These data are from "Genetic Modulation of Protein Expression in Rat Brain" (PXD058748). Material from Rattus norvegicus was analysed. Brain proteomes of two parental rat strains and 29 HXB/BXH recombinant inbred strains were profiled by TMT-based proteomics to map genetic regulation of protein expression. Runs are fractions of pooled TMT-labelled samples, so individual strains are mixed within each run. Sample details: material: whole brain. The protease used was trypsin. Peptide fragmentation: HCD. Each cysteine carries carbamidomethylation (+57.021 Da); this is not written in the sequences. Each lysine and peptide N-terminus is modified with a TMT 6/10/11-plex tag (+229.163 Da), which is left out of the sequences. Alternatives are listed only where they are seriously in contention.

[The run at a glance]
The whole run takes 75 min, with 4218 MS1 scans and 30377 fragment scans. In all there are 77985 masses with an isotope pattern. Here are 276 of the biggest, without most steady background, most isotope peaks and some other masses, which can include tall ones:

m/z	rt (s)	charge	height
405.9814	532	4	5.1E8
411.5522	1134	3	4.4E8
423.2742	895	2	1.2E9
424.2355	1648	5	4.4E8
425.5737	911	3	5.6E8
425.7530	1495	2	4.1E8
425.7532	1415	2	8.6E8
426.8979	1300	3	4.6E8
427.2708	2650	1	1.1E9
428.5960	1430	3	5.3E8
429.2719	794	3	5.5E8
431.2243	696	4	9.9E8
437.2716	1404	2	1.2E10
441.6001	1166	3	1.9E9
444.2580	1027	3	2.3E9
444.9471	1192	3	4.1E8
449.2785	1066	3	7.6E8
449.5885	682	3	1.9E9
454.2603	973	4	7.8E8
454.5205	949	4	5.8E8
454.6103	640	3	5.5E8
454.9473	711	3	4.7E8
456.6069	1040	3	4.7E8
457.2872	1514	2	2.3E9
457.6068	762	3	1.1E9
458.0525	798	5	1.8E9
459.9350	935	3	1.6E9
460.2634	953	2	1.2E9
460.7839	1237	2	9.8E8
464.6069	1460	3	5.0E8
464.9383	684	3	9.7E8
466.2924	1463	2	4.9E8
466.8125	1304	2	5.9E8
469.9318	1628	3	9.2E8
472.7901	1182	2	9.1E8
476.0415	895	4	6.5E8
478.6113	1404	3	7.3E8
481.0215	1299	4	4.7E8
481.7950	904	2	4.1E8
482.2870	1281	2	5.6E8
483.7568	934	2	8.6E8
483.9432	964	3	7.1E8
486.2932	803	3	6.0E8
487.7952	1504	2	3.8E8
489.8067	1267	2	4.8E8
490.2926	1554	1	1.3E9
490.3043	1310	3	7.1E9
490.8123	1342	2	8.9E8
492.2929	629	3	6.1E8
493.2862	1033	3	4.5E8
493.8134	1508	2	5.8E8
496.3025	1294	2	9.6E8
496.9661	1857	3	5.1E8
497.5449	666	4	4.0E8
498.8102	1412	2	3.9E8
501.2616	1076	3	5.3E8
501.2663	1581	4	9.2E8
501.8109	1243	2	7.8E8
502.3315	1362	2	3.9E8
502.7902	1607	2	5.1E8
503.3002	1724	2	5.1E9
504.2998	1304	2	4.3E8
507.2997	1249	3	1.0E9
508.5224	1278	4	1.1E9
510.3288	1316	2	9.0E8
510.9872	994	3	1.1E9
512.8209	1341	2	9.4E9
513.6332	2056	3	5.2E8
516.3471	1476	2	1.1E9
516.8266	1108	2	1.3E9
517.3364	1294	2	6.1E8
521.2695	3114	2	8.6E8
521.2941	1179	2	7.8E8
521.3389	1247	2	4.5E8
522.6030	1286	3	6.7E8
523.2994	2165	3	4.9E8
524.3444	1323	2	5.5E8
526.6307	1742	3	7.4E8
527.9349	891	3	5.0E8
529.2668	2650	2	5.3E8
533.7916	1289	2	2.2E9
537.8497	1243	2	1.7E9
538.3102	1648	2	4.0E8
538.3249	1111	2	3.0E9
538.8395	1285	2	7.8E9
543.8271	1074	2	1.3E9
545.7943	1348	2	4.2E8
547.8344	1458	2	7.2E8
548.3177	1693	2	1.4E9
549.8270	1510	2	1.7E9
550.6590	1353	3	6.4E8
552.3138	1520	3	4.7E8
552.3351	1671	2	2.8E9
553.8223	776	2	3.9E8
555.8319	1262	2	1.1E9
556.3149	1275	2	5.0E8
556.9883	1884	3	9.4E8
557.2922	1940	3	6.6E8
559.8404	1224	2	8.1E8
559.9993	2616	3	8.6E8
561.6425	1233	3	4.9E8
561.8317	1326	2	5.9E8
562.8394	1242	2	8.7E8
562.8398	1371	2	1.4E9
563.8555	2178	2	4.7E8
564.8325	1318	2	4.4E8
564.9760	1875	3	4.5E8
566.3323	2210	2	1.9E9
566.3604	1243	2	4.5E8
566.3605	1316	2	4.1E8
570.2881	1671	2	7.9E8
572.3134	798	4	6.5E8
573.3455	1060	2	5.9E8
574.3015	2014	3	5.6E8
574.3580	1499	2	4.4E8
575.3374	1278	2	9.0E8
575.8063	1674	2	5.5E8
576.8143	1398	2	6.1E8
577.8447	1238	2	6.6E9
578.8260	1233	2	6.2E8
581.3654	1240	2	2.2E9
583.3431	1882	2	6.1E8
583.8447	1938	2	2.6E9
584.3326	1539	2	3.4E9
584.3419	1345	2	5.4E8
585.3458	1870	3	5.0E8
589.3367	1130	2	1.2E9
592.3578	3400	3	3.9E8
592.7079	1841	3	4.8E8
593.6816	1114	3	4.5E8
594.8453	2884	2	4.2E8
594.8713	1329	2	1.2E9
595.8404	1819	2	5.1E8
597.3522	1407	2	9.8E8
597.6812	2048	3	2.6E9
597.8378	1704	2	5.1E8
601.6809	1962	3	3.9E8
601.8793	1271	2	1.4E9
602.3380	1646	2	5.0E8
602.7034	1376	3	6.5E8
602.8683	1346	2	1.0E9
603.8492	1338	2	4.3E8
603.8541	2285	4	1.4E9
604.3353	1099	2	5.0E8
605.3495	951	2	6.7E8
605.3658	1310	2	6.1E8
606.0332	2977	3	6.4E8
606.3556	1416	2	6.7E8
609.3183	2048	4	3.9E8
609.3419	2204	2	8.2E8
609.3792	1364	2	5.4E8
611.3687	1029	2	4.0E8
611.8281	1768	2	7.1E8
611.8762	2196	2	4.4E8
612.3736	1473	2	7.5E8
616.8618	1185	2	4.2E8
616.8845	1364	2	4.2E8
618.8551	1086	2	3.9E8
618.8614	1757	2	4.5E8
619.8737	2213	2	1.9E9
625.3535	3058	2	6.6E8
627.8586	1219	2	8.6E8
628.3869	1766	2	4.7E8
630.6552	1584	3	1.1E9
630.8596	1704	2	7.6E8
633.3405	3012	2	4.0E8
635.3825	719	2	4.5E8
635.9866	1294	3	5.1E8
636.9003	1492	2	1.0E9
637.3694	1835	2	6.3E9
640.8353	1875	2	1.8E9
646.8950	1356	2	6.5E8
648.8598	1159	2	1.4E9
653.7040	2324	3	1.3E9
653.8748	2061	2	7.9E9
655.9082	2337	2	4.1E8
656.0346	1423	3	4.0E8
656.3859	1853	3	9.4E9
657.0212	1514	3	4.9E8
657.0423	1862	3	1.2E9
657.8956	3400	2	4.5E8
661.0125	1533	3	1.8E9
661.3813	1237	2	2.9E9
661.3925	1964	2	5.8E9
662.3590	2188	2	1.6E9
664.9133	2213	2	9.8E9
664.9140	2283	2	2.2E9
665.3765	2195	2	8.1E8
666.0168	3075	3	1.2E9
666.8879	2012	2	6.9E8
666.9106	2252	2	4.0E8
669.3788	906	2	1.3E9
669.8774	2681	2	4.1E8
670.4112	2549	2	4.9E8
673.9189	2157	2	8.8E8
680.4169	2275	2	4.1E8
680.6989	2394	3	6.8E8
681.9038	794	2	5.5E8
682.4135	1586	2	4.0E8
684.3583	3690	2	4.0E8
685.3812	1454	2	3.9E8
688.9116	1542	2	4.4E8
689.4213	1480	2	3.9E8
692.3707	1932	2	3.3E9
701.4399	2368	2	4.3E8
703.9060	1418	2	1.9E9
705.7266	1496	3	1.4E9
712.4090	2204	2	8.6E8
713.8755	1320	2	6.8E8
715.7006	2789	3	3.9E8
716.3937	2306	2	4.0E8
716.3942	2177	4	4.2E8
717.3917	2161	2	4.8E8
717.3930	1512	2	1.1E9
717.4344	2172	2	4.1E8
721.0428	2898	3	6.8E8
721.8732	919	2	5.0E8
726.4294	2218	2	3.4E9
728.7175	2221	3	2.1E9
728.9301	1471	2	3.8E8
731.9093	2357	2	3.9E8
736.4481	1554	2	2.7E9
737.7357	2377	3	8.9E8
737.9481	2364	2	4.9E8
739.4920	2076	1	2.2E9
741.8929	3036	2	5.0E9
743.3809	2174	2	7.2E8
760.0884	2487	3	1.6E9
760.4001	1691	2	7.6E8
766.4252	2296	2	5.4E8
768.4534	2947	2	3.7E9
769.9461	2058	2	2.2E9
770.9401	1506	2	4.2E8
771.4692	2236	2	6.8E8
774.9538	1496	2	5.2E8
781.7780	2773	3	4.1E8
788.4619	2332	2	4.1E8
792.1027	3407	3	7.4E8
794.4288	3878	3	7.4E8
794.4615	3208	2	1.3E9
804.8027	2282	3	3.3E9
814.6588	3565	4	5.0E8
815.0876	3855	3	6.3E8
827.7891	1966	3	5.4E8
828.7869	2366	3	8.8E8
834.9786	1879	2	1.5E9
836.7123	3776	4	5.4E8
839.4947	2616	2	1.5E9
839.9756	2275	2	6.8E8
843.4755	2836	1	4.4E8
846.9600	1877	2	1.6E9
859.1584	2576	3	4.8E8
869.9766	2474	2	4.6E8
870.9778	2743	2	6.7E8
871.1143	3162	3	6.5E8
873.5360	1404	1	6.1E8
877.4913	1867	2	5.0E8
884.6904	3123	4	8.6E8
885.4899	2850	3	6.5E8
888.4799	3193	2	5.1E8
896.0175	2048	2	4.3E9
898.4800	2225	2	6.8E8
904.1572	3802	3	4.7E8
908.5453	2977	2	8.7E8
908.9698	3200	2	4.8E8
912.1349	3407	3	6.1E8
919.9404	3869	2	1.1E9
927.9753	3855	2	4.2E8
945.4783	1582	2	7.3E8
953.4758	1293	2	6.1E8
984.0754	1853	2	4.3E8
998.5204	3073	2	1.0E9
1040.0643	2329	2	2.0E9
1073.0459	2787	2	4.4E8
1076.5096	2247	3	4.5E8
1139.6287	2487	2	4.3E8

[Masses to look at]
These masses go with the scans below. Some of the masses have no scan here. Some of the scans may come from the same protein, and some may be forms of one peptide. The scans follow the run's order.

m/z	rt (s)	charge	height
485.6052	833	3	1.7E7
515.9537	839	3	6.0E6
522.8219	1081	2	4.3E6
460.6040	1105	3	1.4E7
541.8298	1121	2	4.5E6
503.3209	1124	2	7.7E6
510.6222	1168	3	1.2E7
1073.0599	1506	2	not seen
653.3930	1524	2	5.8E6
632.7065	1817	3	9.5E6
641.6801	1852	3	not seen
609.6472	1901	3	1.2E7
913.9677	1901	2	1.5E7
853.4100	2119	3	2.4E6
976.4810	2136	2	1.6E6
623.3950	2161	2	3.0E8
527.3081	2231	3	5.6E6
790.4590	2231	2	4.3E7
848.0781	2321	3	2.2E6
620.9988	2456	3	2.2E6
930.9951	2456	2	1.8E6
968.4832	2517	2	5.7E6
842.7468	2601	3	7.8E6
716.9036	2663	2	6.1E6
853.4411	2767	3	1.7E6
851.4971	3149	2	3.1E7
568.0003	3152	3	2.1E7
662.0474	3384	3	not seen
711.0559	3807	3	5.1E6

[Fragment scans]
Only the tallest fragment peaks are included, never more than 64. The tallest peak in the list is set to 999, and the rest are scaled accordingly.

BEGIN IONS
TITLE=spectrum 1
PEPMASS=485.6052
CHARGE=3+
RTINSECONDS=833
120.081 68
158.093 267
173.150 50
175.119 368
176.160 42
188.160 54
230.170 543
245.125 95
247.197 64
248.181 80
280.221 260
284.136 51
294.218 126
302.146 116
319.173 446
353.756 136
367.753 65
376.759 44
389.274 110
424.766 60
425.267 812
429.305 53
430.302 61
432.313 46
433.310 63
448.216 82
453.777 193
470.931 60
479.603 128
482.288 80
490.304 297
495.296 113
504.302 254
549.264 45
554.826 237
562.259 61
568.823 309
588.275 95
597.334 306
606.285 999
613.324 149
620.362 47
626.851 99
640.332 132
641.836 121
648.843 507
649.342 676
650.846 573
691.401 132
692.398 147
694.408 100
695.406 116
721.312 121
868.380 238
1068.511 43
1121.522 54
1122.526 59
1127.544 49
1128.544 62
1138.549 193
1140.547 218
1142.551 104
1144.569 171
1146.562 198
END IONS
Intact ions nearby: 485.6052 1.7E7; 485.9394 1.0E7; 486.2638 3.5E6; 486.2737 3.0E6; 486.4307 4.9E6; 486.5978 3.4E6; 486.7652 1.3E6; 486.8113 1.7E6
Matched peaks: {"175.12": "y1", "319.17": "y3", "448.22": "y4", "549.26": "y5", "606.29": "y6", "721.31": "y7", "868.38": "y8", "294.22": "b1^2+", "367.75": "b2^2+", "425.27": "b3^2+", "453.78": "b4^2+", "504.30": "b5^2+", "568.82": "b6^2+", "597.33": "b7^2+", "158.09": "y1-NH3", "245.13": "y2-NH3", "302.15": "y3-NH3", "588.28": "y6-H2O", "495.30": "b5-H2O^2+", "479.60": "precursor-H2O^3+", "120.08": "immonium F", "230.17": "whole tag"}
Putative IDs: {"KFDGTEGSR": "99%"}
Source protein: La ribonucleoprotein 1, translational regulator (Larp1, A0A8I6GJC3)

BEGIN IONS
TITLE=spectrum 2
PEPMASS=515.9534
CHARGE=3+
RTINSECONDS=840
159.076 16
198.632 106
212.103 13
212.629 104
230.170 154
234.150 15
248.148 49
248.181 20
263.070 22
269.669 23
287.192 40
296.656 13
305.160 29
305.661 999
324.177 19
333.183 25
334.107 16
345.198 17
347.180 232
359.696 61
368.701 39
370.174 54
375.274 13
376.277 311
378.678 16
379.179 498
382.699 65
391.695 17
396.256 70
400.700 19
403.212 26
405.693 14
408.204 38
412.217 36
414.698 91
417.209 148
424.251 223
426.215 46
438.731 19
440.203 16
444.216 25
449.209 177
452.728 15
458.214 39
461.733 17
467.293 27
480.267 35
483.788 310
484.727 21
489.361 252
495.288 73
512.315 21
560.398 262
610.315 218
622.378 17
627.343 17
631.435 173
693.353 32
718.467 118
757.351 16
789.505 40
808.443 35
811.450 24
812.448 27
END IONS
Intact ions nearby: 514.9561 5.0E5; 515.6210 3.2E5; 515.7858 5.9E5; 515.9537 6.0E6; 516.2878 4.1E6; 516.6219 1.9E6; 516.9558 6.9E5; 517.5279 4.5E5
Matched peaks: {"376.28": "y1", "489.36": "y2", "560.40": "y3", "631.44": "y4", "718.47": "y5", "789.51": "y6", "287.19": "b1", "424.25": "b2", "212.63": "b2^2+", "495.29": "b3", "248.15": "b3^2+", "610.32": "b4", "305.66": "b4^2+", "757.35": "b5", "379.18": "b5^2+", "414.70": "b6^2+", "458.21": "b7^2+", "296.66": "b4-H2O^2+", "693.35": "b5-CH4SO", "370.17": "b5-H2O^2+", "405.69": "b6-H2O^2+", "449.21": "b7-H2O^2+", "484.73": "b8-H2O^2+", "396.26": "a2", "467.29": "a3", "159.08": "int. AS", "263.07": "int. DM(+15.99)", "334.11": "int. ADM(+15.99)", "230.17": "whole tag"}
Putative IDs: {"GHADM(+15.99)ASAALK": "99%"}
Source protein: Glycerophosphodiester phosphodiesterase 1 (Gde1, Q9JL55)

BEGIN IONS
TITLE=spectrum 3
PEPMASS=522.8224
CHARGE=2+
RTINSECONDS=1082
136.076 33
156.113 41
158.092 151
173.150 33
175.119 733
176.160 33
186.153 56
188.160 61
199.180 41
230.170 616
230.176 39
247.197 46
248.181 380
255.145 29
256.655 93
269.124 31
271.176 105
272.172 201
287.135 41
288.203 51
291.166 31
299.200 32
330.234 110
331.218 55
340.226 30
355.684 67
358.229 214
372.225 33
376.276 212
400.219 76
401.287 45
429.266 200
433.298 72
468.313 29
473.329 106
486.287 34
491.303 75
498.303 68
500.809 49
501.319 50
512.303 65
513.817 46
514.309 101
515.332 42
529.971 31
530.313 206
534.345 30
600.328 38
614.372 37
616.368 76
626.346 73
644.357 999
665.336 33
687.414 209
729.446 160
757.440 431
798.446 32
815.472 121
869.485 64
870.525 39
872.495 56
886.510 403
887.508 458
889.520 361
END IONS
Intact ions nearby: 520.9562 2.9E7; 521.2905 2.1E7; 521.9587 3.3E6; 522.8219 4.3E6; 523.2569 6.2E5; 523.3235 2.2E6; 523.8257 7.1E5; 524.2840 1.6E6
Matched peaks: {"175.12": "y1", "288.20": "y2", "401.29": "y3", "515.33": "y4", "687.41": "y6", "358.23": "b1", "429.27": "b2", "530.31": "b3", "644.36": "b4", "757.44": "b5", "870.53": "b6", "158.09": "y1-NH3", "271.18": "y2-NH3", "498.30": "y4-NH3", "512.30": "b3-H2O", "626.35": "b4-H2O", "330.23": "a1", "729.45": "a5", "513.82": "precursor-H2O^2+", "514.31": "precursor-NH3^2+", "269.12": "int. ATN-H2O", "287.14": "int. ATN", "400.22": "int. ATNL", "230.17": "whole tag"}
Putative IDs: {"QATNLIR": "99%"}
Source protein: Lysophospholipid acyltransferase 5 (Lpcat3, Q5FVN0)

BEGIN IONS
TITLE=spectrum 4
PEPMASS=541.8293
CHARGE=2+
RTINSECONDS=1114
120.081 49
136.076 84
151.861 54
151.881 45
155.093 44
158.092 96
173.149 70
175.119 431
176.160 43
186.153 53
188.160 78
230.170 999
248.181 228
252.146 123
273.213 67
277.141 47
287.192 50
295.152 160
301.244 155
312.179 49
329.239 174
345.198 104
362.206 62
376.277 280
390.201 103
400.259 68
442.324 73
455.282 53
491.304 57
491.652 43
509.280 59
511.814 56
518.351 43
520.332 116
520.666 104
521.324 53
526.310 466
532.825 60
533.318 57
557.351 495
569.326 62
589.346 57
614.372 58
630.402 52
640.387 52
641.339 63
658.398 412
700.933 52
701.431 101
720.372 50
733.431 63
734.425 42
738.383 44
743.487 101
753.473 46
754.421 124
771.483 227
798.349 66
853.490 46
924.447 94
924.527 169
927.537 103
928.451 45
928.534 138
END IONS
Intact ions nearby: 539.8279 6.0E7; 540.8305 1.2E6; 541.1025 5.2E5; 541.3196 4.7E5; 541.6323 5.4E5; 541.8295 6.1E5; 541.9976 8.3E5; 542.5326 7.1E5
Matched peaks: {"175.12": "y1", "312.18": "y2", "526.31": "y4", "641.34": "y5", "754.42": "y6", "329.24": "b1", "442.32": "b2", "557.35": "b3", "658.40": "b4", "771.48": "b5", "158.09": "y1-NH3", "295.15": "y2-NH3", "509.28": "y4-NH3", "640.39": "b4-H2O", "753.47": "b5-H2O", "301.24": "a1", "630.40": "a4", "743.49": "a5", "532.83": "precursor-H2O^2+", "533.32": "precursor-NH3^2+", "230.17": "whole tag"}
Putative IDs: {"VIDTLHR": "99%"}
Source protein: Damage-control phosphatase ARMT1 (Armt1, Q6AYT5)

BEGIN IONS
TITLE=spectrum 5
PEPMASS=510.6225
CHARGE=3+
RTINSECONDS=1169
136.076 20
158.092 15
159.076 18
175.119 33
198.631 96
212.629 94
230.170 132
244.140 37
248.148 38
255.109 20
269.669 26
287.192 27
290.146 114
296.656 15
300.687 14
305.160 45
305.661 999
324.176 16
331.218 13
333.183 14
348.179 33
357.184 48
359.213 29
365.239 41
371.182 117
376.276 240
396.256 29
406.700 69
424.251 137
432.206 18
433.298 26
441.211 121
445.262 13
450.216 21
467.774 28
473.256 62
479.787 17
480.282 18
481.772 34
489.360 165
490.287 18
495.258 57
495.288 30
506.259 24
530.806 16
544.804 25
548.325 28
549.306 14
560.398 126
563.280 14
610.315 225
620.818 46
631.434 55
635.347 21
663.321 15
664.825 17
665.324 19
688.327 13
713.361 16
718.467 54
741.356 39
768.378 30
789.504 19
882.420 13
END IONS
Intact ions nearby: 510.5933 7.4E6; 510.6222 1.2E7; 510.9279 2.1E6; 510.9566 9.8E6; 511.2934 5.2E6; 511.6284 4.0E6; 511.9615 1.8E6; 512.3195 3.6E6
Compared with scan 2, the neutral mass is about 15.99 Da lighter. Shared peaks include that scan's b4, b4^2+, y1, y2, y3, y4, y5 and y6. Shifted by that mass, divided by the ion's charge: that scan's b5 to 741.36, b5^2+ to 371.18, b6^2+ to 406.70, b7^2+ to 450.22.
Matched peaks: {"376.28": "y1", "489.36": "y2", "560.40": "y3", "631.43": "y4", "718.47": "y5", "789.50": "y6", "287.19": "b1", "424.25": "b2", "212.63": "b2^2+", "495.29": "b3", "248.15": "b3^2+", "610.32": "b4", "305.66": "b4^2+", "741.36": "b5", "371.18": "b5^2+", "406.70": "b6^2+", "450.22": "b7^2+", "544.80": "y9-H2O^2+", "296.66": "b4-H2O^2+", "441.21": "b7-H2O^2+", "396.26": "a2", "713.36": "a5", "159.08": "int. AS", "230.17": "whole tag"}
Putative IDs: {"GHADMASAALK": "99%"}
Source protein: Glycerophosphodiester phosphodiesterase 1 (Gde1, Q9JL55)

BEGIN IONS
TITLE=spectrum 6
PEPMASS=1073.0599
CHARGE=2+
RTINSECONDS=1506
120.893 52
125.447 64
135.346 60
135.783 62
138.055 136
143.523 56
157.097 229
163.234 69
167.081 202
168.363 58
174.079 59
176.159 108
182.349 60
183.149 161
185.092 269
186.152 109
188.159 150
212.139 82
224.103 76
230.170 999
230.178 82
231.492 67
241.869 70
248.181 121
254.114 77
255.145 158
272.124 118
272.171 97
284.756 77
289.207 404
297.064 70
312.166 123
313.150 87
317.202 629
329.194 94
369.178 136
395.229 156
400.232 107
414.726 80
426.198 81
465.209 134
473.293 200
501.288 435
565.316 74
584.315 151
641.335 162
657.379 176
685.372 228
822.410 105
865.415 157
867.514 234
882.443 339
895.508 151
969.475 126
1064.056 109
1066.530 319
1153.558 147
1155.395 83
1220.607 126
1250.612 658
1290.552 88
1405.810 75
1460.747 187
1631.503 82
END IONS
Matched peaks: {"272.17": "y2", "329.19": "y3", "400.23": "y4", "584.32": "y6", "641.34": "y7", "882.44": "y10", "969.48": "y11", "1066.53": "y12", "1153.56": "y13", "1250.61": "y14", "1460.75": "y16", "317.20": "b1", "501.29": "b3", "685.37": "b5", "895.51": "b7", "255.15": "y2-NH3", "312.17": "y3-NH3", "865.42": "y10-NH3", "289.21": "a1", "473.29": "a3", "657.38": "a5", "867.51": "a7", "1064.06": "precursor-H2O^2+", "157.10": "int. PS-CO", "167.08": "int. PS-H2O", "185.09": "int. PS", "254.11": "int. SPS-H2O", "272.12": "int. SPS", "313.15": "int. GPSA", "369.18": "int. PSPS", "395.23": "int. PSPL", "426.20": "int. PSPGS", "230.17": "whole tag"}
Putative IDs: {"SPSPSPLPSPSPGSGPSAGPR": "99%"}
Source protein: SH3 and multiple ankyrin repeat domains protein 3 (Shank3, Q9JLU4)

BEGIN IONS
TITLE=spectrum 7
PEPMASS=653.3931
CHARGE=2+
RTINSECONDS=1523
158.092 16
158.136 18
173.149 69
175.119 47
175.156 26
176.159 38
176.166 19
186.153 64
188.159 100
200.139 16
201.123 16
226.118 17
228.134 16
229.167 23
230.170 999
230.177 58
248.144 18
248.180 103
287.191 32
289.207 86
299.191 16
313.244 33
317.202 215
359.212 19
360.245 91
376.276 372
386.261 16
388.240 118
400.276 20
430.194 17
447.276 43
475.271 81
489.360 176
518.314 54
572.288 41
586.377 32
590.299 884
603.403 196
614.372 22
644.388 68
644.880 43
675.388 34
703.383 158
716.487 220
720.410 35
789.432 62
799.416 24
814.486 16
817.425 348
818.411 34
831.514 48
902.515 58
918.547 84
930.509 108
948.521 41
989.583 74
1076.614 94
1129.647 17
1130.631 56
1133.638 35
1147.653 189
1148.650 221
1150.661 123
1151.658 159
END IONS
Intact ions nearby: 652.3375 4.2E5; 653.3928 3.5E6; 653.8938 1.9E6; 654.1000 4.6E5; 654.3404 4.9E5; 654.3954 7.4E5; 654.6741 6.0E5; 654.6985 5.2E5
Matched peaks: {"376.28": "y1", "489.36": "y2", "603.40": "y3", "716.49": "y4", "831.51": "y5", "918.55": "y6", "989.58": "y7", "317.20": "b1", "388.24": "b2", "475.27": "b3", "590.30": "b4", "703.38": "b5", "817.43": "b6", "930.51": "b7", "586.38": "y3-NH3", "814.49": "y5-NH3", "572.29": "b4-H2O", "799.42": "b6-H2O", "289.21": "a1", "360.25": "a2", "447.28": "a3", "675.39": "a5", "789.43": "a6", "902.52": "a7", "644.39": "precursor-H2O^2+", "644.88": "precursor-NH3^2+", "200.14": "int. IN-CO", "228.13": "int. IN", "430.19": "int. SDIN", "230.17": "whole tag"}
Putative IDs: {"SASDINLK": "99%"}
Source protein: SH3 and multiple ankyrin repeat domains protein 3 (Shank3, Q9JLU4)

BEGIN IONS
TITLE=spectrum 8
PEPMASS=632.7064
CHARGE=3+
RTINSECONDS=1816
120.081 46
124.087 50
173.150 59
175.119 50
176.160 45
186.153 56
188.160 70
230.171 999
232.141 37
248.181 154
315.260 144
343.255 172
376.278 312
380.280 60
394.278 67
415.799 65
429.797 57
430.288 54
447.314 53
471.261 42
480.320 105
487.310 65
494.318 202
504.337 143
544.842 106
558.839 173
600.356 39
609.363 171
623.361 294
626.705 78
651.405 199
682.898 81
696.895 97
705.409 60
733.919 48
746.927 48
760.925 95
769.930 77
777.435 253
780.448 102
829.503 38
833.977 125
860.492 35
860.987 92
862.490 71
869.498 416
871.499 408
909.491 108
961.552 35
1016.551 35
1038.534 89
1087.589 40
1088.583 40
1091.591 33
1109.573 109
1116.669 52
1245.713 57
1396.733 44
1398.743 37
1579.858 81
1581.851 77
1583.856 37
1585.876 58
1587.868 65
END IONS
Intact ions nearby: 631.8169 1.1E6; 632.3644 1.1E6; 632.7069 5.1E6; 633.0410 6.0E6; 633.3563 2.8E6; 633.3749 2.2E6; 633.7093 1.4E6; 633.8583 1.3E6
Matched peaks: {"376.28": "y1", "504.34": "y2", "651.41": "y3", "780.45": "y4", "909.49": "y5", "1038.53": "y6", "1109.57": "y7", "733.92": "y8^2+", "777.44": "y9^2+", "343.26": "b1", "430.29": "b2", "394.28": "b3^2+", "429.80": "b4^2+", "494.32": "b5^2+", "1116.67": "b6", "558.84": "b6^2+", "1245.71": "b7", "623.36": "b7^2+", "696.90": "b8^2+", "760.93": "b9^2+", "487.31": "y2-NH3", "315.26": "a1", "626.71": "precursor-H2O^3+", "120.08": "immonium F", "230.17": "whole tag"}
Putative IDs: {"ISKAEEEFQK": "99%"}
Source protein: Amphiphysin (Amph, O08838)

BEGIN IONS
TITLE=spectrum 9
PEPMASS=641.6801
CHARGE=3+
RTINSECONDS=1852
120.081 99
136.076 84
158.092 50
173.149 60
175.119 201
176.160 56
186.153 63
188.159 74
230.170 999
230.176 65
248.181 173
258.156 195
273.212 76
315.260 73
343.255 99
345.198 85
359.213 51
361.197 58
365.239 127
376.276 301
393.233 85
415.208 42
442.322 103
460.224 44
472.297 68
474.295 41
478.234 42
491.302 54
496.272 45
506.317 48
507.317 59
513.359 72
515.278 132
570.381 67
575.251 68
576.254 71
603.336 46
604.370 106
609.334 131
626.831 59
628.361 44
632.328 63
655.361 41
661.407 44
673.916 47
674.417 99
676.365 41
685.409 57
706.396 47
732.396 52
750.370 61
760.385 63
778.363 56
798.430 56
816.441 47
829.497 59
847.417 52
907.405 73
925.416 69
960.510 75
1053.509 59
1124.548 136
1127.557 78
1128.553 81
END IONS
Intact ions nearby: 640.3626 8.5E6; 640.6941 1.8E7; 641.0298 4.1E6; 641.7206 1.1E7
Matched peaks: {"376.28": "y1", "507.32": "y2", "604.37": "y3", "515.28": "b3", "628.36": "b4", "816.44": "b6", "798.43": "b6-H2O", "230.17": "whole tag"}
Putative IDs: {"GNNLSTISDTSPMK": "90%"}
Source protein: Voltage-dependent P/Q-type calcium channel subunit alpha-1A (Cacna1a, P54282)

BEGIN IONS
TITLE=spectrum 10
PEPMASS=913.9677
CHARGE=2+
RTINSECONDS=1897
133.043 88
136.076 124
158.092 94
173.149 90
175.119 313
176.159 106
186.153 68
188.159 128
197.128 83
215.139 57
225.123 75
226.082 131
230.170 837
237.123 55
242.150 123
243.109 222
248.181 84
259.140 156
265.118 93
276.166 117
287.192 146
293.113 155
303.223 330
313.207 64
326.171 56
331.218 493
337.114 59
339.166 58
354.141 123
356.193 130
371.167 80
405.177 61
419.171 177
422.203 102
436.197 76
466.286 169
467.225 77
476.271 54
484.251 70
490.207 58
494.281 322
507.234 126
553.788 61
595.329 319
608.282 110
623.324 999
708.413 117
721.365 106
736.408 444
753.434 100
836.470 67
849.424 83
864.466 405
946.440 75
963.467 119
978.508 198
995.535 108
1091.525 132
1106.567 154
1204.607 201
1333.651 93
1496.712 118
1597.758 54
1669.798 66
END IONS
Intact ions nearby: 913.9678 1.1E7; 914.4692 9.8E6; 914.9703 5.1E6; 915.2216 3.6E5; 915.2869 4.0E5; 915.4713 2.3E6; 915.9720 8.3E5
Matched peaks: {"175.12": "y1", "276.17": "y2", "436.20": "y3", "507.23": "y4", "608.28": "y5", "721.37": "y6", "849.42": "y7", "963.47": "y8", "1091.53": "y9", "1204.61": "y10", "1333.65": "y11", "1496.71": "y12", "331.22": "b1", "494.28": "b2", "623.32": "b3", "736.41": "b4", "864.47": "b5", "978.51": "b6", "1106.57": "b7", "158.09": "y1-NH3", "259.14": "y2-NH3", "419.17": "y3-NH3", "490.21": "y4-NH3", "946.44": "y8-NH3", "476.27": "b2-H2O", "303.22": "a1", "466.29": "a2", "595.33": "a3", "708.41": "a4", "836.47": "a5", "197.13": "int. LT-H2O", "215.14": "int. LT", "242.15": "int. LQ", "243.11": "int. QN", "265.12": "int. YE-CO", "293.11": "int. YE", "356.19": "int. LQN", "371.17": "int. QNQ", "484.25": "int. LQNQ", "133.04": "immonium C(cam)", "136.08": "immonium Y", "230.17": "whole tag"}
Putative IDs: {"TYELQNQLTACTR": "99%"}
Source protein: Fibronectin type III and SPRY domain-containing protein 1 (Fsd1, A0A9K3Y875)

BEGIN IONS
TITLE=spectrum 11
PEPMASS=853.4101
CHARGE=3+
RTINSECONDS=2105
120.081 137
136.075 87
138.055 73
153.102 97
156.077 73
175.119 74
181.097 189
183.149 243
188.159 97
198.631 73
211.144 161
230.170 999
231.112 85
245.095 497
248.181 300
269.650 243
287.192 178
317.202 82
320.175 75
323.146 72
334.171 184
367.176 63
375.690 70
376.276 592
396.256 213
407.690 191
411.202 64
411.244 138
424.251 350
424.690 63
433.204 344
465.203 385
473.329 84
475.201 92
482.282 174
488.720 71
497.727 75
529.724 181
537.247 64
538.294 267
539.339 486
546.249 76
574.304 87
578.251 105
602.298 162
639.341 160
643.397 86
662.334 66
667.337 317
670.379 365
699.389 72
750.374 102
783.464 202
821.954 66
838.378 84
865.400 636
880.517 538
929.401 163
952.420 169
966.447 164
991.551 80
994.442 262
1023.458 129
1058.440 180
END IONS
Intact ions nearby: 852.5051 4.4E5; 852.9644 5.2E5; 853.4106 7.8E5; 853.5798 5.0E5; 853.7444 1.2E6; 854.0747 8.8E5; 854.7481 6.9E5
Matched peaks: {"376.28": "y1", "539.34": "y2", "670.38": "y3", "783.46": "y4", "880.52": "y5", "287.19": "b1", "424.25": "b2", "538.29": "b3", "269.65": "b3^2+", "667.34": "b4", "334.17": "b4^2+", "407.69": "b5^2+", "929.40": "b6", "465.20": "b6^2+", "1058.44": "b7", "529.72": "b7^2+", "578.25": "b8^2+", "991.55": "y6-NH3", "750.37": "b5-CH4SO", "865.40": "b6-CH4SO", "994.44": "b7-CH4SO", "396.26": "a2", "639.34": "a4", "183.15": "int. PL-CO", "211.14": "int. PL", "245.10": "int. PM(+15.99)", "120.08": "immonium F", "136.08": "immonium Y", "230.17": "whole tag"}
Putative IDs: {"GHNEM(+15.99)DEPM(+15.99)FTQPLMYK": "99%"}
Source protein: 2-oxoglutarate dehydrogenase complex component E1 (Ogdh, Q5XI78) (or a close relative)

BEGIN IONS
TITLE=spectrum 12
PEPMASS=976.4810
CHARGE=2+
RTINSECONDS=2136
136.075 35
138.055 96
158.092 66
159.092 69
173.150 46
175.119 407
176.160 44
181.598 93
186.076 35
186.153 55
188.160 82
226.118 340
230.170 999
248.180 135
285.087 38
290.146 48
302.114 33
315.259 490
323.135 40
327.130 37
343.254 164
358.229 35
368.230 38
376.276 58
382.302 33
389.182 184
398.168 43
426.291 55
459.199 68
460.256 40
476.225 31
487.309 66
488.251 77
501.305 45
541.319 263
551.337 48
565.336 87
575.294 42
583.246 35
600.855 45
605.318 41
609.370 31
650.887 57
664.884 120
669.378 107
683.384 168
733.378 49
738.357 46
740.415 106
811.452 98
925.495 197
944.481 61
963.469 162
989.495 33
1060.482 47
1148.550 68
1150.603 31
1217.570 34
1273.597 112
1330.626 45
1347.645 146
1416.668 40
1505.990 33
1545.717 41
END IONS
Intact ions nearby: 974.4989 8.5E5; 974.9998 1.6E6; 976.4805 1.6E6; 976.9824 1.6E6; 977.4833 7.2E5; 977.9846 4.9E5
Matched peaks: {"175.12": "y1", "290.15": "y2", "476.23": "y3", "575.29": "y4", "738.36": "y5", "963.47": "y7", "1148.55": "y9", "1347.65": "y11", "343.25": "b1", "605.32": "b3", "733.38": "b4", "989.50": "b7", "158.09": "y1-NH3", "459.20": "y3-NH3", "1060.48": "y8-NH3", "1330.63": "y11-NH3", "1545.72": "y13-CH4SO", "426.29": "b2-CH4SO", "541.32": "b3-CH4SO", "669.38": "b4-CH4SO", "740.42": "b5-CH4SO", "811.45": "b6-CH4SO", "925.50": "b7-CH4SO", "1150.60": "b9-CH4SO", "315.26": "a1", "944.48": "precursor-CH4SO^2+", "389.18": "int. PQY", "488.25": "int. PQYV", "136.08": "immonium Y", "159.09": "immonium W", "230.17": "whole tag"}
Putative IDs: {"IM(+15.99)DQAANPQYVWDR": "99%"}
Source protein: Cytoplasmic linker associated protein 1 (Clasp1, F1LNQ9)

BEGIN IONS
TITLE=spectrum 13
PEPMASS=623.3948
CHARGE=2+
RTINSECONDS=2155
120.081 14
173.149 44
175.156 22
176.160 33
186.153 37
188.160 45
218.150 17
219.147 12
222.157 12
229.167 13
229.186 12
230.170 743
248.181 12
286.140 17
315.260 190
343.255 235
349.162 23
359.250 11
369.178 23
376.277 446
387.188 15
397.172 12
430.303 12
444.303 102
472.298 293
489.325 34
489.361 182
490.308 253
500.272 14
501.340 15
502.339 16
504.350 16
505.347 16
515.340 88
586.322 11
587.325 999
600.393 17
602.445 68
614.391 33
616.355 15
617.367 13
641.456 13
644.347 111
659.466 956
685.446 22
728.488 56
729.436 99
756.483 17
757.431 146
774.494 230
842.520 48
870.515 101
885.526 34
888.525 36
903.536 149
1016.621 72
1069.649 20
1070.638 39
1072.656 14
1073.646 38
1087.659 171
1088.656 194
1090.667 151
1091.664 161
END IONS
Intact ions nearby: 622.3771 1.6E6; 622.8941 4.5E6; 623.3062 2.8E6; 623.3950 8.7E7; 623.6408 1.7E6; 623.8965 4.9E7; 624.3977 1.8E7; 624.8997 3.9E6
Matched peaks: {"376.28": "y1", "489.36": "y2", "602.45": "y3", "659.47": "y4", "774.49": "y5", "903.54": "y6", "343.26": "b1", "472.30": "b2", "587.33": "b3", "644.35": "b4", "757.43": "b5", "870.52": "b6", "359.25": "y1-NH3", "641.46": "y4-H2O", "756.48": "y5-H2O", "885.53": "y6-H2O", "315.26": "a1", "444.30": "a2", "616.36": "a4", "729.44": "a5", "842.52": "a6", "614.39": "precursor-H2O^2+", "286.14": "int. DGL", "230.17": "whole tag"}
Putative IDs: {"LEDGLLK": "45%", "LEDLGLK": "30%"}
The peaks leave doubt about the order of one residue pair.

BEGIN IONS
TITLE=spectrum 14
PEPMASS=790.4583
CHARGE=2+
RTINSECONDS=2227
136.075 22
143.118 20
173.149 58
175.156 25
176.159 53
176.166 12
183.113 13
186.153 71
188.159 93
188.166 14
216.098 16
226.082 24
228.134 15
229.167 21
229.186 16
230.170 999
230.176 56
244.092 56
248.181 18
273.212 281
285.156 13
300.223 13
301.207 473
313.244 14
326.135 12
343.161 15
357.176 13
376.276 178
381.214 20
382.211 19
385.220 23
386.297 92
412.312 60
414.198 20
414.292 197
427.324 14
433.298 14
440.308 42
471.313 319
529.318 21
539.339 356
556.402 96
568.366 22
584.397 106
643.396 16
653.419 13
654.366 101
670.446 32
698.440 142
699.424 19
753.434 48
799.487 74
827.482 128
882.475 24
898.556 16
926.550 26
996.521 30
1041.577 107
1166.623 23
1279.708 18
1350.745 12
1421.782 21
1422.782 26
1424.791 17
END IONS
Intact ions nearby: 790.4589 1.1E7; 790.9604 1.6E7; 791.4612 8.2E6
Matched peaks: {"376.28": "y1", "539.34": "y2", "654.37": "y3", "753.43": "y4", "882.48": "y5", "996.52": "y6", "1166.62": "y8", "1279.71": "y9", "301.21": "b1", "414.29": "b2", "471.31": "b3", "584.40": "b4", "698.44": "b5", "827.48": "b6", "926.55": "b7", "1041.58": "b8", "273.21": "a1", "386.30": "a2", "556.40": "a4", "670.45": "a5", "799.49": "a6", "898.56": "a7", "216.10": "int. NE-CO", "226.08": "int. NE-H2O", "228.13": "int. LN", "244.09": "int. NE", "285.16": "int. GLN", "343.16": "int. NEV", "357.18": "int. LNE", "414.20": "int. GLNE", "136.08": "immonium Y", "230.17": "whole tag"}
Putative IDs: {"ALGLNEVDYK": "99%"}
Source protein: Unconventional myosin-VI (Myo6, A0A8I6ACM8)

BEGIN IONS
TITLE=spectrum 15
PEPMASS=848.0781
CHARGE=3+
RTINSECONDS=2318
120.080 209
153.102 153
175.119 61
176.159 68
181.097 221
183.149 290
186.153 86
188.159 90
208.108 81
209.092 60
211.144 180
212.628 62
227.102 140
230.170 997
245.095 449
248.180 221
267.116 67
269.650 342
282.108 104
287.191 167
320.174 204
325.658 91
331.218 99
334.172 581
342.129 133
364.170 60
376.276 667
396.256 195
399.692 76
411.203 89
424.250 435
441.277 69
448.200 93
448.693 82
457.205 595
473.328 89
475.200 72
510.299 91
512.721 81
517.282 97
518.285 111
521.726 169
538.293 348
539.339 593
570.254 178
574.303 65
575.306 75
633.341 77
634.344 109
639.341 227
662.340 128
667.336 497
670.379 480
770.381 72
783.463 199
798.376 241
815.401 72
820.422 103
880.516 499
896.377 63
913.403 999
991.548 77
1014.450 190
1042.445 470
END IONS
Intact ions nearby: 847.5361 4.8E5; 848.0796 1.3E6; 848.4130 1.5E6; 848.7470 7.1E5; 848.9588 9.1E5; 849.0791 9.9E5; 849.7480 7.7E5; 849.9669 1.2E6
Against scan 11, this peptide measures about 16.00 Da lighter. The peaks in common include that scan's b3^2+, b4, b4^2+, y1, y2, y3, y4 and y5. Shifted by that mass, divided by the ion's charge: that scan's b5^2+ to 399.69, b6 to 913.40, b6^2+ to 457.21, b7 to 1042.45, b7^2+ to 521.73.
Matched peaks: {"376.28": "y1", "539.34": "y2", "670.38": "y3", "783.46": "y4", "880.52": "y5", "287.19": "b1", "424.25": "b2", "212.63": "b2^2+", "538.29": "b3", "269.65": "b3^2+", "667.34": "b4", "334.17": "b4^2+", "798.38": "b5", "399.69": "b5^2+", "913.40": "b6", "457.21": "b6^2+", "1042.45": "b7", "521.73": "b7^2+", "570.25": "b8^2+", "991.55": "y6-NH3", "325.66": "b4-NH3^2+", "896.38": "b6-NH3", "448.20": "b6-H2O^2+", "448.69": "b6-NH3^2+", "512.72": "b7-H2O^2+", "396.26": "a2", "510.30": "a3", "639.34": "a4", "770.38": "a5", "1014.45": "a7", "183.15": "int. PL-CO", "209.09": "int. EP-H2O", "211.14": "int. PL", "227.10": "int. EP", "245.10": "int. PM(+15.99)", "342.13": "int. DEP", "120.08": "immonium F", "230.17": "whole tag"}
Putative IDs: {"GHNEMDEPM(+15.99)FTQPLMYK": "99%"}
Source protein: 2-oxoglutarate dehydrogenase complex component E1 (Ogdh, Q5XI78) (or a close relative)

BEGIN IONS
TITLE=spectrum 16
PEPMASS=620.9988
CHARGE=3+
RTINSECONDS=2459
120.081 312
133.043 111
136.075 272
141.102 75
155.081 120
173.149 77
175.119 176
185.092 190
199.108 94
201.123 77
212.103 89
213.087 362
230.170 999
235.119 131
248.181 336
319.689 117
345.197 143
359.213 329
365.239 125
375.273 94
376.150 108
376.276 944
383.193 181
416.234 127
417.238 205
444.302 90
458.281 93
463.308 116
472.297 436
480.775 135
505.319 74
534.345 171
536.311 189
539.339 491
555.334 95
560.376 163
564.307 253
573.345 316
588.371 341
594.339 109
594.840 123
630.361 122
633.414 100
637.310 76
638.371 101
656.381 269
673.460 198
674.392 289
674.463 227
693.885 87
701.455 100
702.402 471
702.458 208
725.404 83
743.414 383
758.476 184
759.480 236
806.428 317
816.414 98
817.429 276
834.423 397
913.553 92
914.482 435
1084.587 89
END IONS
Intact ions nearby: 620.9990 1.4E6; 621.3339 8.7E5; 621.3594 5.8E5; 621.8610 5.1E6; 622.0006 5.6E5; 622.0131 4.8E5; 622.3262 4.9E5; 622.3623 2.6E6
Matched peaks: {"376.28": "y1", "539.34": "y2", "702.40": "y3", "817.43": "y4", "914.48": "y5", "359.21": "b1", "472.30": "b2", "573.35": "b3", "674.39": "b4", "834.42": "b5", "555.33": "b3-H2O", "656.38": "b4-H2O", "816.41": "b5-H2O", "444.30": "a2", "806.43": "a5", "376.15": "int. PDY", "133.04": "immonium C(cam)", "136.08": "immonium Y", "230.17": "whole tag"}
Putative IDs: {"EITTCLPDYYK": "99%"}
Source protein: leucine--tRNA ligase (Lars2, A0A8I5ZU78)

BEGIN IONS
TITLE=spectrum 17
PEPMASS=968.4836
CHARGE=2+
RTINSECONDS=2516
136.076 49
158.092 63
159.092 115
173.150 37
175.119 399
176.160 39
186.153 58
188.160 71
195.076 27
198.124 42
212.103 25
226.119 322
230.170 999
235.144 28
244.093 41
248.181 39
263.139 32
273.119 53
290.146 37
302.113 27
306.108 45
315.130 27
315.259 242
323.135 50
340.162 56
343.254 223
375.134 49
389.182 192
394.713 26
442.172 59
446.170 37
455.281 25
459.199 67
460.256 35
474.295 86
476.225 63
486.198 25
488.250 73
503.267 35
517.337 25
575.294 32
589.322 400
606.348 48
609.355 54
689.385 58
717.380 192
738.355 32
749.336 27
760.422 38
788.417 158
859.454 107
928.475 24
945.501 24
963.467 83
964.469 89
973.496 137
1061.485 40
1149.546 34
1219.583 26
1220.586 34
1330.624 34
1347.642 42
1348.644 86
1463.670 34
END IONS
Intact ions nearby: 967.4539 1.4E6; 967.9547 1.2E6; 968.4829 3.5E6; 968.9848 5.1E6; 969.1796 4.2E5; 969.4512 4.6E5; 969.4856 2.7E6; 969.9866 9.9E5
Compared with scan 12, this peptide measures about 15.99 Da lighter. The peaks in common include that scan's b1, y1, y2, y3, y4, y5, y7 and y11. Shifted by that mass: that scan's b3 to 589.32, b4 to 717.38, b7 to 973.50.
Matched peaks: {"175.12": "y1", "290.15": "y2", "476.23": "y3", "575.29": "y4", "738.36": "y5", "963.47": "y7", "1219.58": "y10", "1347.64": "y11", "343.25": "b1", "474.30": "b2", "589.32": "b3", "717.38": "b4", "788.42": "b5", "859.45": "b6", "973.50": "b7", "158.09": "y1-NH3", "273.12": "y2-NH3", "459.20": "y3-NH3", "1330.62": "y11-NH3", "315.26": "a1", "689.39": "a4", "760.42": "a5", "945.50": "a7", "198.12": "int. PQ-CO", "212.10": "int. NP", "226.12": "int. PQ", "235.14": "int. YV-CO", "244.09": "int. DQ", "263.14": "int. YV", "302.11": "int. WD", "315.13": "int. DQA", "340.16": "int. NPQ", "375.13": "int. MDQ", "389.18": "int. PQY", "446.17": "int. MDQA", "488.25": "int. PQYV", "136.08": "immonium Y", "159.09": "immonium W", "230.17": "whole tag", "964.47": "y7 M+1", "1220.59": "y10 M+1"}
Putative IDs: {"IMDQAANPQYVWDR": "99%"}
Source protein: Cytoplasmic linker associated protein 1 (Clasp1, F1LNQ9)

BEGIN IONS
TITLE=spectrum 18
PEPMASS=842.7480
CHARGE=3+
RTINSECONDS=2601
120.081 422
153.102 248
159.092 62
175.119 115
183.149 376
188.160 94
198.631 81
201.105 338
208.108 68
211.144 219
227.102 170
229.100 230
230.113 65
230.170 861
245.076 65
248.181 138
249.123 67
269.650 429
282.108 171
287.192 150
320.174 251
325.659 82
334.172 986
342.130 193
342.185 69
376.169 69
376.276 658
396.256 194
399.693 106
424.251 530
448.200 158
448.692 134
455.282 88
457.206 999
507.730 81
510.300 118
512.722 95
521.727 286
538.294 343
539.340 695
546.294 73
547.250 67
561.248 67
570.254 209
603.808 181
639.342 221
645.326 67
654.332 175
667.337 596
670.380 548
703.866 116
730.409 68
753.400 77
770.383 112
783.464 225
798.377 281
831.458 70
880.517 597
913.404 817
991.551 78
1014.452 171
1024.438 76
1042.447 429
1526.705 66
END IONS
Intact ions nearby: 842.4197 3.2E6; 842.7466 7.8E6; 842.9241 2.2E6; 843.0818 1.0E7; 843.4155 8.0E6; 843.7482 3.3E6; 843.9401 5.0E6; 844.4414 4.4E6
Against scan 15, this peptide measures about 15.99 Da lighter. Shared peaks include that scan's b7, b7^2+, b8^2+, y1, y2, y3, y4 and y5.
Matched peaks: {"376.28": "y1", "539.34": "y2", "670.38": "y3", "783.46": "y4", "880.52": "y5", "287.19": "b1", "424.25": "b2", "538.29": "b3", "269.65": "b3^2+", "667.34": "b4", "334.17": "b4^2+", "798.38": "b5", "399.69": "b5^2+", "913.40": "b6", "457.21": "b6^2+", "1042.45": "b7", "521.73": "b7^2+", "570.25": "b8^2+", "991.55": "y6-NH3", "325.66": "b4-NH3^2+", "448.20": "b6-H2O^2+", "448.69": "b6-NH3^2+", "1024.44": "b7-H2O", "512.72": "b7-H2O^2+", "561.25": "b8-H2O^2+", "396.26": "a2", "510.30": "a3", "639.34": "a4", "770.38": "a5", "1014.45": "a7", "183.15": "int. PL-CO", "201.11": "int. PM-CO", "211.14": "int. PL", "227.10": "int. EP", "229.10": "int. PM", "230.11": "int. TQ", "245.08": "int. DE", "249.12": "int. FT", "342.13": "int. DEP", "342.19": "int. PLM", "376.17": "int. PMF", "120.08": "immonium F", "230.17": "whole tag"}
Putative IDs: {"GHNEMDEPMFTQPLMYK": "99%"}
Source protein: 2-oxoglutarate dehydrogenase complex component E1 (Ogdh, Q5XI78) (or a close relative)

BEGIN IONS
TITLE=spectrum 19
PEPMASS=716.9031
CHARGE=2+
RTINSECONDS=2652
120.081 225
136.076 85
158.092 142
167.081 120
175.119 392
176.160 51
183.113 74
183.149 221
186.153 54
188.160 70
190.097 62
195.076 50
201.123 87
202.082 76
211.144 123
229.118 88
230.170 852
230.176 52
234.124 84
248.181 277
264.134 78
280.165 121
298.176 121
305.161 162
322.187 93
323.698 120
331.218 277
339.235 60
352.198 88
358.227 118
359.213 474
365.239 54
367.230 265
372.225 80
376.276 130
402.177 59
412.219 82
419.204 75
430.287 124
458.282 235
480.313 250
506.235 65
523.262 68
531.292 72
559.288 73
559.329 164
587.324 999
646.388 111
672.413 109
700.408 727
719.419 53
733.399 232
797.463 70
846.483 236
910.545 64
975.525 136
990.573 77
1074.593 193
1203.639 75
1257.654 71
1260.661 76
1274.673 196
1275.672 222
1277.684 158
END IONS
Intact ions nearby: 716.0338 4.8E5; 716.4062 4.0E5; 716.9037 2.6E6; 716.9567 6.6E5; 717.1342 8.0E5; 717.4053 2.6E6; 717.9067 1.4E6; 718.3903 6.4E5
Matched peaks: {"175.12": "y1", "322.19": "y2", "523.26": "y4", "733.40": "y6", "846.48": "y7", "975.53": "y8", "1074.59": "y9", "359.21": "b1", "458.28": "b2", "587.32": "b3", "700.41": "b4", "797.46": "b5", "910.55": "b6", "158.09": "y1-NH3", "305.16": "y2-NH3", "419.20": "y3-NH3", "506.24": "y4-NH3", "331.22": "a1", "430.29": "a2", "559.33": "a3", "672.41": "a4", "183.11": "int. LS-H2O", "183.15": "int. LP-CO", "201.12": "int. LS", "202.08": "int. SN", "211.14": "int. LP", "229.12": "int. VE", "280.17": "int. PLS-H2O", "298.18": "int. PLS", "412.22": "int. PLSN", "559.29": "int. PLSNF", "120.08": "immonium F", "230.17": "whole tag"}
Putative IDs: {"EVELPLSNFR": "99%"}
Source protein: E3 ubiquitin-protein ligase (Hectd1, D3ZLS5)

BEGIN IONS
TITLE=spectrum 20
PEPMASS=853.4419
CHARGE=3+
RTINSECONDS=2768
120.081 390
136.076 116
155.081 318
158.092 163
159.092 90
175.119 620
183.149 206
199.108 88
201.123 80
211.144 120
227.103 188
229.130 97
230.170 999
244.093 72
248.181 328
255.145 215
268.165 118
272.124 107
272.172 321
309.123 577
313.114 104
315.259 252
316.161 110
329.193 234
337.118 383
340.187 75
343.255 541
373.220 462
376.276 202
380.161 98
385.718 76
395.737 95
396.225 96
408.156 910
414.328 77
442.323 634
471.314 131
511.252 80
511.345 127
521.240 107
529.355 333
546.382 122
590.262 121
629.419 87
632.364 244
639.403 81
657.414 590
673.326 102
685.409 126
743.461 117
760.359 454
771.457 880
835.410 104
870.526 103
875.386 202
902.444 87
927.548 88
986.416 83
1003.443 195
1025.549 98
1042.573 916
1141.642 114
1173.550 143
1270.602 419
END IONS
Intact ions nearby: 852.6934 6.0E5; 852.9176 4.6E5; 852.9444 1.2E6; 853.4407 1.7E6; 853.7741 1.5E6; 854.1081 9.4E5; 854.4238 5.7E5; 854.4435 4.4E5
Matched peaks: {"175.12": "y1", "272.17": "y2", "373.22": "y3", "673.33": "y6", "760.36": "y7", "875.39": "y8", "1003.44": "y9", "1173.55": "y11", "1270.60": "y12", "343.26": "b1", "442.32": "b2", "529.36": "b3", "657.41": "b4", "771.46": "b5", "870.53": "b6", "927.55": "b7", "1042.57": "b8", "1141.64": "b9", "158.09": "y1-NH3", "255.15": "y2-NH3", "986.42": "y9-NH3", "511.35": "b3-H2O", "639.40": "b4-H2O", "1025.55": "b8-NH3", "315.26": "a1", "414.33": "a2", "629.42": "a4", "743.46": "a5", "155.08": "int. PG", "199.11": "int. TP", "244.09": "int. QD", "268.17": "int. PGI", "272.12": "int. VGD", "396.23": "int. PGIQ", "511.25": "int. PGIQD", "120.08": "immonium F", "230.17": "whole tag"}
Putative IDs: {"IVSQNVGDVFPGIQDSGQDTPR": "99%"}
Source protein: Zinc finger and BTB domain containing 20 (Zbtb20, D4A1U1)

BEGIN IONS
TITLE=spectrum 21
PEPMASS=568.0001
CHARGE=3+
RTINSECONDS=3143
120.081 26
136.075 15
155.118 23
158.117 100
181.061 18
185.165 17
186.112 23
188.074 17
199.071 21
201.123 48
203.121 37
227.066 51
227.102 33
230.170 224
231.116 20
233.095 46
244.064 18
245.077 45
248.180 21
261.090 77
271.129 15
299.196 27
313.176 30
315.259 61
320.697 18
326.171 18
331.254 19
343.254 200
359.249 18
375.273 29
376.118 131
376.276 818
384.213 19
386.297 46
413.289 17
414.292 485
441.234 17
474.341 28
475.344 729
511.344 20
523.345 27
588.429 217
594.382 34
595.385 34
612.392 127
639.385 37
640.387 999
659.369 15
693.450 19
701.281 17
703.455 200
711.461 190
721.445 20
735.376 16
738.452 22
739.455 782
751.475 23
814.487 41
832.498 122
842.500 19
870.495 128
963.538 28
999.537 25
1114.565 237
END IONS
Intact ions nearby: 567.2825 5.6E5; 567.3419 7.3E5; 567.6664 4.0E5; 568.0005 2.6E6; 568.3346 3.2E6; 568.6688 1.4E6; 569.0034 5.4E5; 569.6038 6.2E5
Matched peaks: {"376.28": "y1", "475.34": "y2", "588.43": "y3", "703.46": "y4", "832.50": "y5", "963.54": "y6", "343.25": "b1", "414.29": "b2", "511.34": "b3", "640.39": "b4", "739.46": "b5", "870.50": "b6", "999.54": "b7", "1114.57": "b8", "359.25": "y1-NH3", "814.49": "y5-H2O", "721.45": "b5-H2O", "315.26": "a1", "386.30": "a2", "612.39": "a4", "711.46": "a5", "842.50": "a6", "203.12": "int. VM-CO", "227.07": "int. ED-H2O", "227.10": "int. PE", "231.12": "int. VM", "233.10": "int. ME-CO", "245.08": "int. ED", "261.09": "int. ME", "326.17": "int. PEV", "376.12": "int. MED", "701.28": "int. PEVMED", "230.17": "whole tag"}
Putative IDs: {"LAPEVMEDLVK": "99%"}
Source protein: Visinin-like protein 1 (Vsnl1, P62762)

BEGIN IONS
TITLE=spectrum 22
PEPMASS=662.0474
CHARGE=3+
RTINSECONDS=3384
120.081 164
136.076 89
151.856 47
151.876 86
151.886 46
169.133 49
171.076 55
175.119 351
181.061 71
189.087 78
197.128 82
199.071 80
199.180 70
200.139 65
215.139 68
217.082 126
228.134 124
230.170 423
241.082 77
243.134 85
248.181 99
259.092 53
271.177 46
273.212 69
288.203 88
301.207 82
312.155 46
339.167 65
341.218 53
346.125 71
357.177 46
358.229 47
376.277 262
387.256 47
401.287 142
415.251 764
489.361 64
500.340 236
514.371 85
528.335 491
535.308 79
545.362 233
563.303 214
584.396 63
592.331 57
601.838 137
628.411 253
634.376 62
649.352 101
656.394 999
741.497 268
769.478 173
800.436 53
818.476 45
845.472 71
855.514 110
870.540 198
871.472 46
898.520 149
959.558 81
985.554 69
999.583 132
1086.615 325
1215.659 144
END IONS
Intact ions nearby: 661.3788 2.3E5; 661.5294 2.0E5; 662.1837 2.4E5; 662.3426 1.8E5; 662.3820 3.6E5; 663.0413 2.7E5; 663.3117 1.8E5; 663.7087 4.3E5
Matched peaks: {"175.12": "y1", "288.20": "y2", "401.29": "y3", "514.37": "y4", "628.41": "y5", "741.50": "y6", "870.54": "y7", "999.58": "y8", "1086.62": "y9", "1215.66": "y10", "301.21": "b1", "415.25": "b2", "528.34": "b3", "656.39": "b4", "769.48": "b5", "898.52": "b6", "985.55": "b7", "271.18": "y2-NH3", "273.21": "a1", "387.26": "a2", "500.34": "a3", "189.09": "int. ES-CO", "199.07": "int. ES-H2O", "200.14": "int. NL-CO", "215.14": "int. LE-CO", "217.08": "int. ES", "228.13": "int. NL", "241.08": "int. EE-H2O", "243.13": "int. LE", "259.09": "int. EE", "339.17": "int. ELN-H2O", "341.22": "int. LNI", "346.13": "int. ESE", "357.18": "int. ELN", "230.17": "whole tag"}
Putative IDs: {"ANLQLESEELNILIR": "99%"}
Source protein: Ribosomal protein S6 kinase related (Bltp2, F1LSX1)

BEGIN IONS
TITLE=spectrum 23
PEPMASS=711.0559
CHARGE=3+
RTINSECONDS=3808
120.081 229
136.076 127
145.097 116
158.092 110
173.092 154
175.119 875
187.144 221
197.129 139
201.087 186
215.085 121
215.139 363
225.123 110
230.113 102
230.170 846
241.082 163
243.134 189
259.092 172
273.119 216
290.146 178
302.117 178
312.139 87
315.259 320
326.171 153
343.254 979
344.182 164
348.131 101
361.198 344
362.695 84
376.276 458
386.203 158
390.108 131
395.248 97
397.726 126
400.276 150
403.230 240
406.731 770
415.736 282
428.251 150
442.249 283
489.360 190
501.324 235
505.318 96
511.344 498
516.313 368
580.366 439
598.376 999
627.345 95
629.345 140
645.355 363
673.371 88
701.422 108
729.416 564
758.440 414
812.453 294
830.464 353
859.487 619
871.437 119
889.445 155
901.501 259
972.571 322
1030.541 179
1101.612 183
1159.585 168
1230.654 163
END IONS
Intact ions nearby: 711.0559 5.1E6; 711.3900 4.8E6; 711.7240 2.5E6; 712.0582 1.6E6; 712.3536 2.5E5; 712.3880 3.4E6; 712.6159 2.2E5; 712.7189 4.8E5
Matched peaks: {"175.12": "y1", "290.15": "y2", "403.23": "y3", "516.31": "y4", "645.36": "y5", "758.44": "y6", "859.49": "y7", "972.57": "y8", "1101.61": "y9", "1230.65": "y10", "343.25": "b1", "511.34": "b3", "598.38": "b4", "729.42": "b5", "830.46": "b6", "901.50": "b7", "1030.54": "b8", "1159.59": "b9", "158.09": "y1-NH3", "273.12": "y2-NH3", "386.20": "y3-NH3", "627.35": "y5-H2O", "580.37": "b4-H2O", "812.45": "b6-H2O", "315.26": "a1", "701.42": "a5", "145.10": "int. TA-CO", "173.09": "int. TA", "187.14": "int. LT-CO", "197.13": "int. LT-H2O", "201.09": "int. AE", "215.14": "int. LT", "225.12": "int. EL-H2O", "241.08": "int. EE-H2O", "243.13": "int. EL", "259.09": "int. EE", "326.17": "int. ELT-H2O", "344.18": "int. ELT", "230.17": "whole tag"}
Putative IDs: {"IPASMTAEELTLEILDR": "99%"}
Source protein: Arf-GAP with Rho-GAP domain, ANK repeat and PH domain-containing protein 1 (Arap1, A0A8I6AQA1)

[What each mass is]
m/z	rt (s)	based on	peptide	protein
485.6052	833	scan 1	KFDGTEGSR	Larp1
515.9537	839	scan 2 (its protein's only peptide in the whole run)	GHADM(+15.99)ASAALK	Gde1 (rests on one peptide)
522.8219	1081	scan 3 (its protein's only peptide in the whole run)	QATNLIR	Lpcat3 (rests on one peptide)
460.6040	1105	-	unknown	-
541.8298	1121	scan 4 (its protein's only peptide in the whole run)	VIDTLHR	Armt1 (rests on one peptide)
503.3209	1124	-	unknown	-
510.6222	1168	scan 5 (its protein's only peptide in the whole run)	GHADMASAALK	Gde1 (rests on one peptide)
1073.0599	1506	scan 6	SPSPSPLPSPSPGSGPSAGPR	Shank3
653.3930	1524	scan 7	SASDINLK	Shank3
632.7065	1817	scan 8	ISKAEEEFQK	Amph
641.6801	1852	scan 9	GNNLSTISDTSPMK	Cacna1a
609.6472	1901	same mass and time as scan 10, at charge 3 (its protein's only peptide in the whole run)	TYELQNQLTACTR	Fsd1 (rests on one peptide)
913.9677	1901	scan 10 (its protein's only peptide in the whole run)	TYELQNQLTACTR	Fsd1 (rests on one peptide)
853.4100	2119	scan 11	GHNEM(+15.99)DEPM(+15.99)FTQPLMYK	Ogdh (or a close relative)
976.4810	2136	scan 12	IM(+15.99)DQAANPQYVWDR	Clasp1
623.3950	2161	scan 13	LEDGLLK (only a guess)	-
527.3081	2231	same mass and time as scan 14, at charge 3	ALGLNEVDYK	Myo6
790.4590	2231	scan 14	ALGLNEVDYK	Myo6
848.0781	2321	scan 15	GHNEMDEPM(+15.99)FTQPLMYK	Ogdh (or a close relative)
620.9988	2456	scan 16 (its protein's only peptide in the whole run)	EITTCLPDYYK	Lars2 (rests on one peptide)
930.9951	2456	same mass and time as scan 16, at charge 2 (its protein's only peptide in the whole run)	EITTCLPDYYK	Lars2 (rests on one peptide)
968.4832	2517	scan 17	IMDQAANPQYVWDR	Clasp1
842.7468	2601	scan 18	GHNEMDEPMFTQPLMYK	Ogdh (or a close relative)
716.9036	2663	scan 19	EVELPLSNFR	Hectd1
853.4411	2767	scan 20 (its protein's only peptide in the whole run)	IVSQNVGDVFPGIQDSGQDTPR	Zbtb20 (rests on one peptide)
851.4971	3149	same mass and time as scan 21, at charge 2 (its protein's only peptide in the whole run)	LAPEVMEDLVK	Vsnl1 (rests on one peptide)
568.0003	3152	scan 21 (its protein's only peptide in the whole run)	LAPEVMEDLVK	Vsnl1 (rests on one peptide)
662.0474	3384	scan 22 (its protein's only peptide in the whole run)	ANLQLESEELNILIR	Bltp2 (rests on one peptide)
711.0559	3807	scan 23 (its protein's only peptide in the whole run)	IPASMTAEELTLEILDR	Arap1 (rests on one peptide)

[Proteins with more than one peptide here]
- Scans 6 and 7: 2 peptides of SH3 and multiple ankyrin repeat domains protein 3 (Shank3, Q9JLU4). These scans cover residues 373-380 and 1646-1666 of its 1740 residues.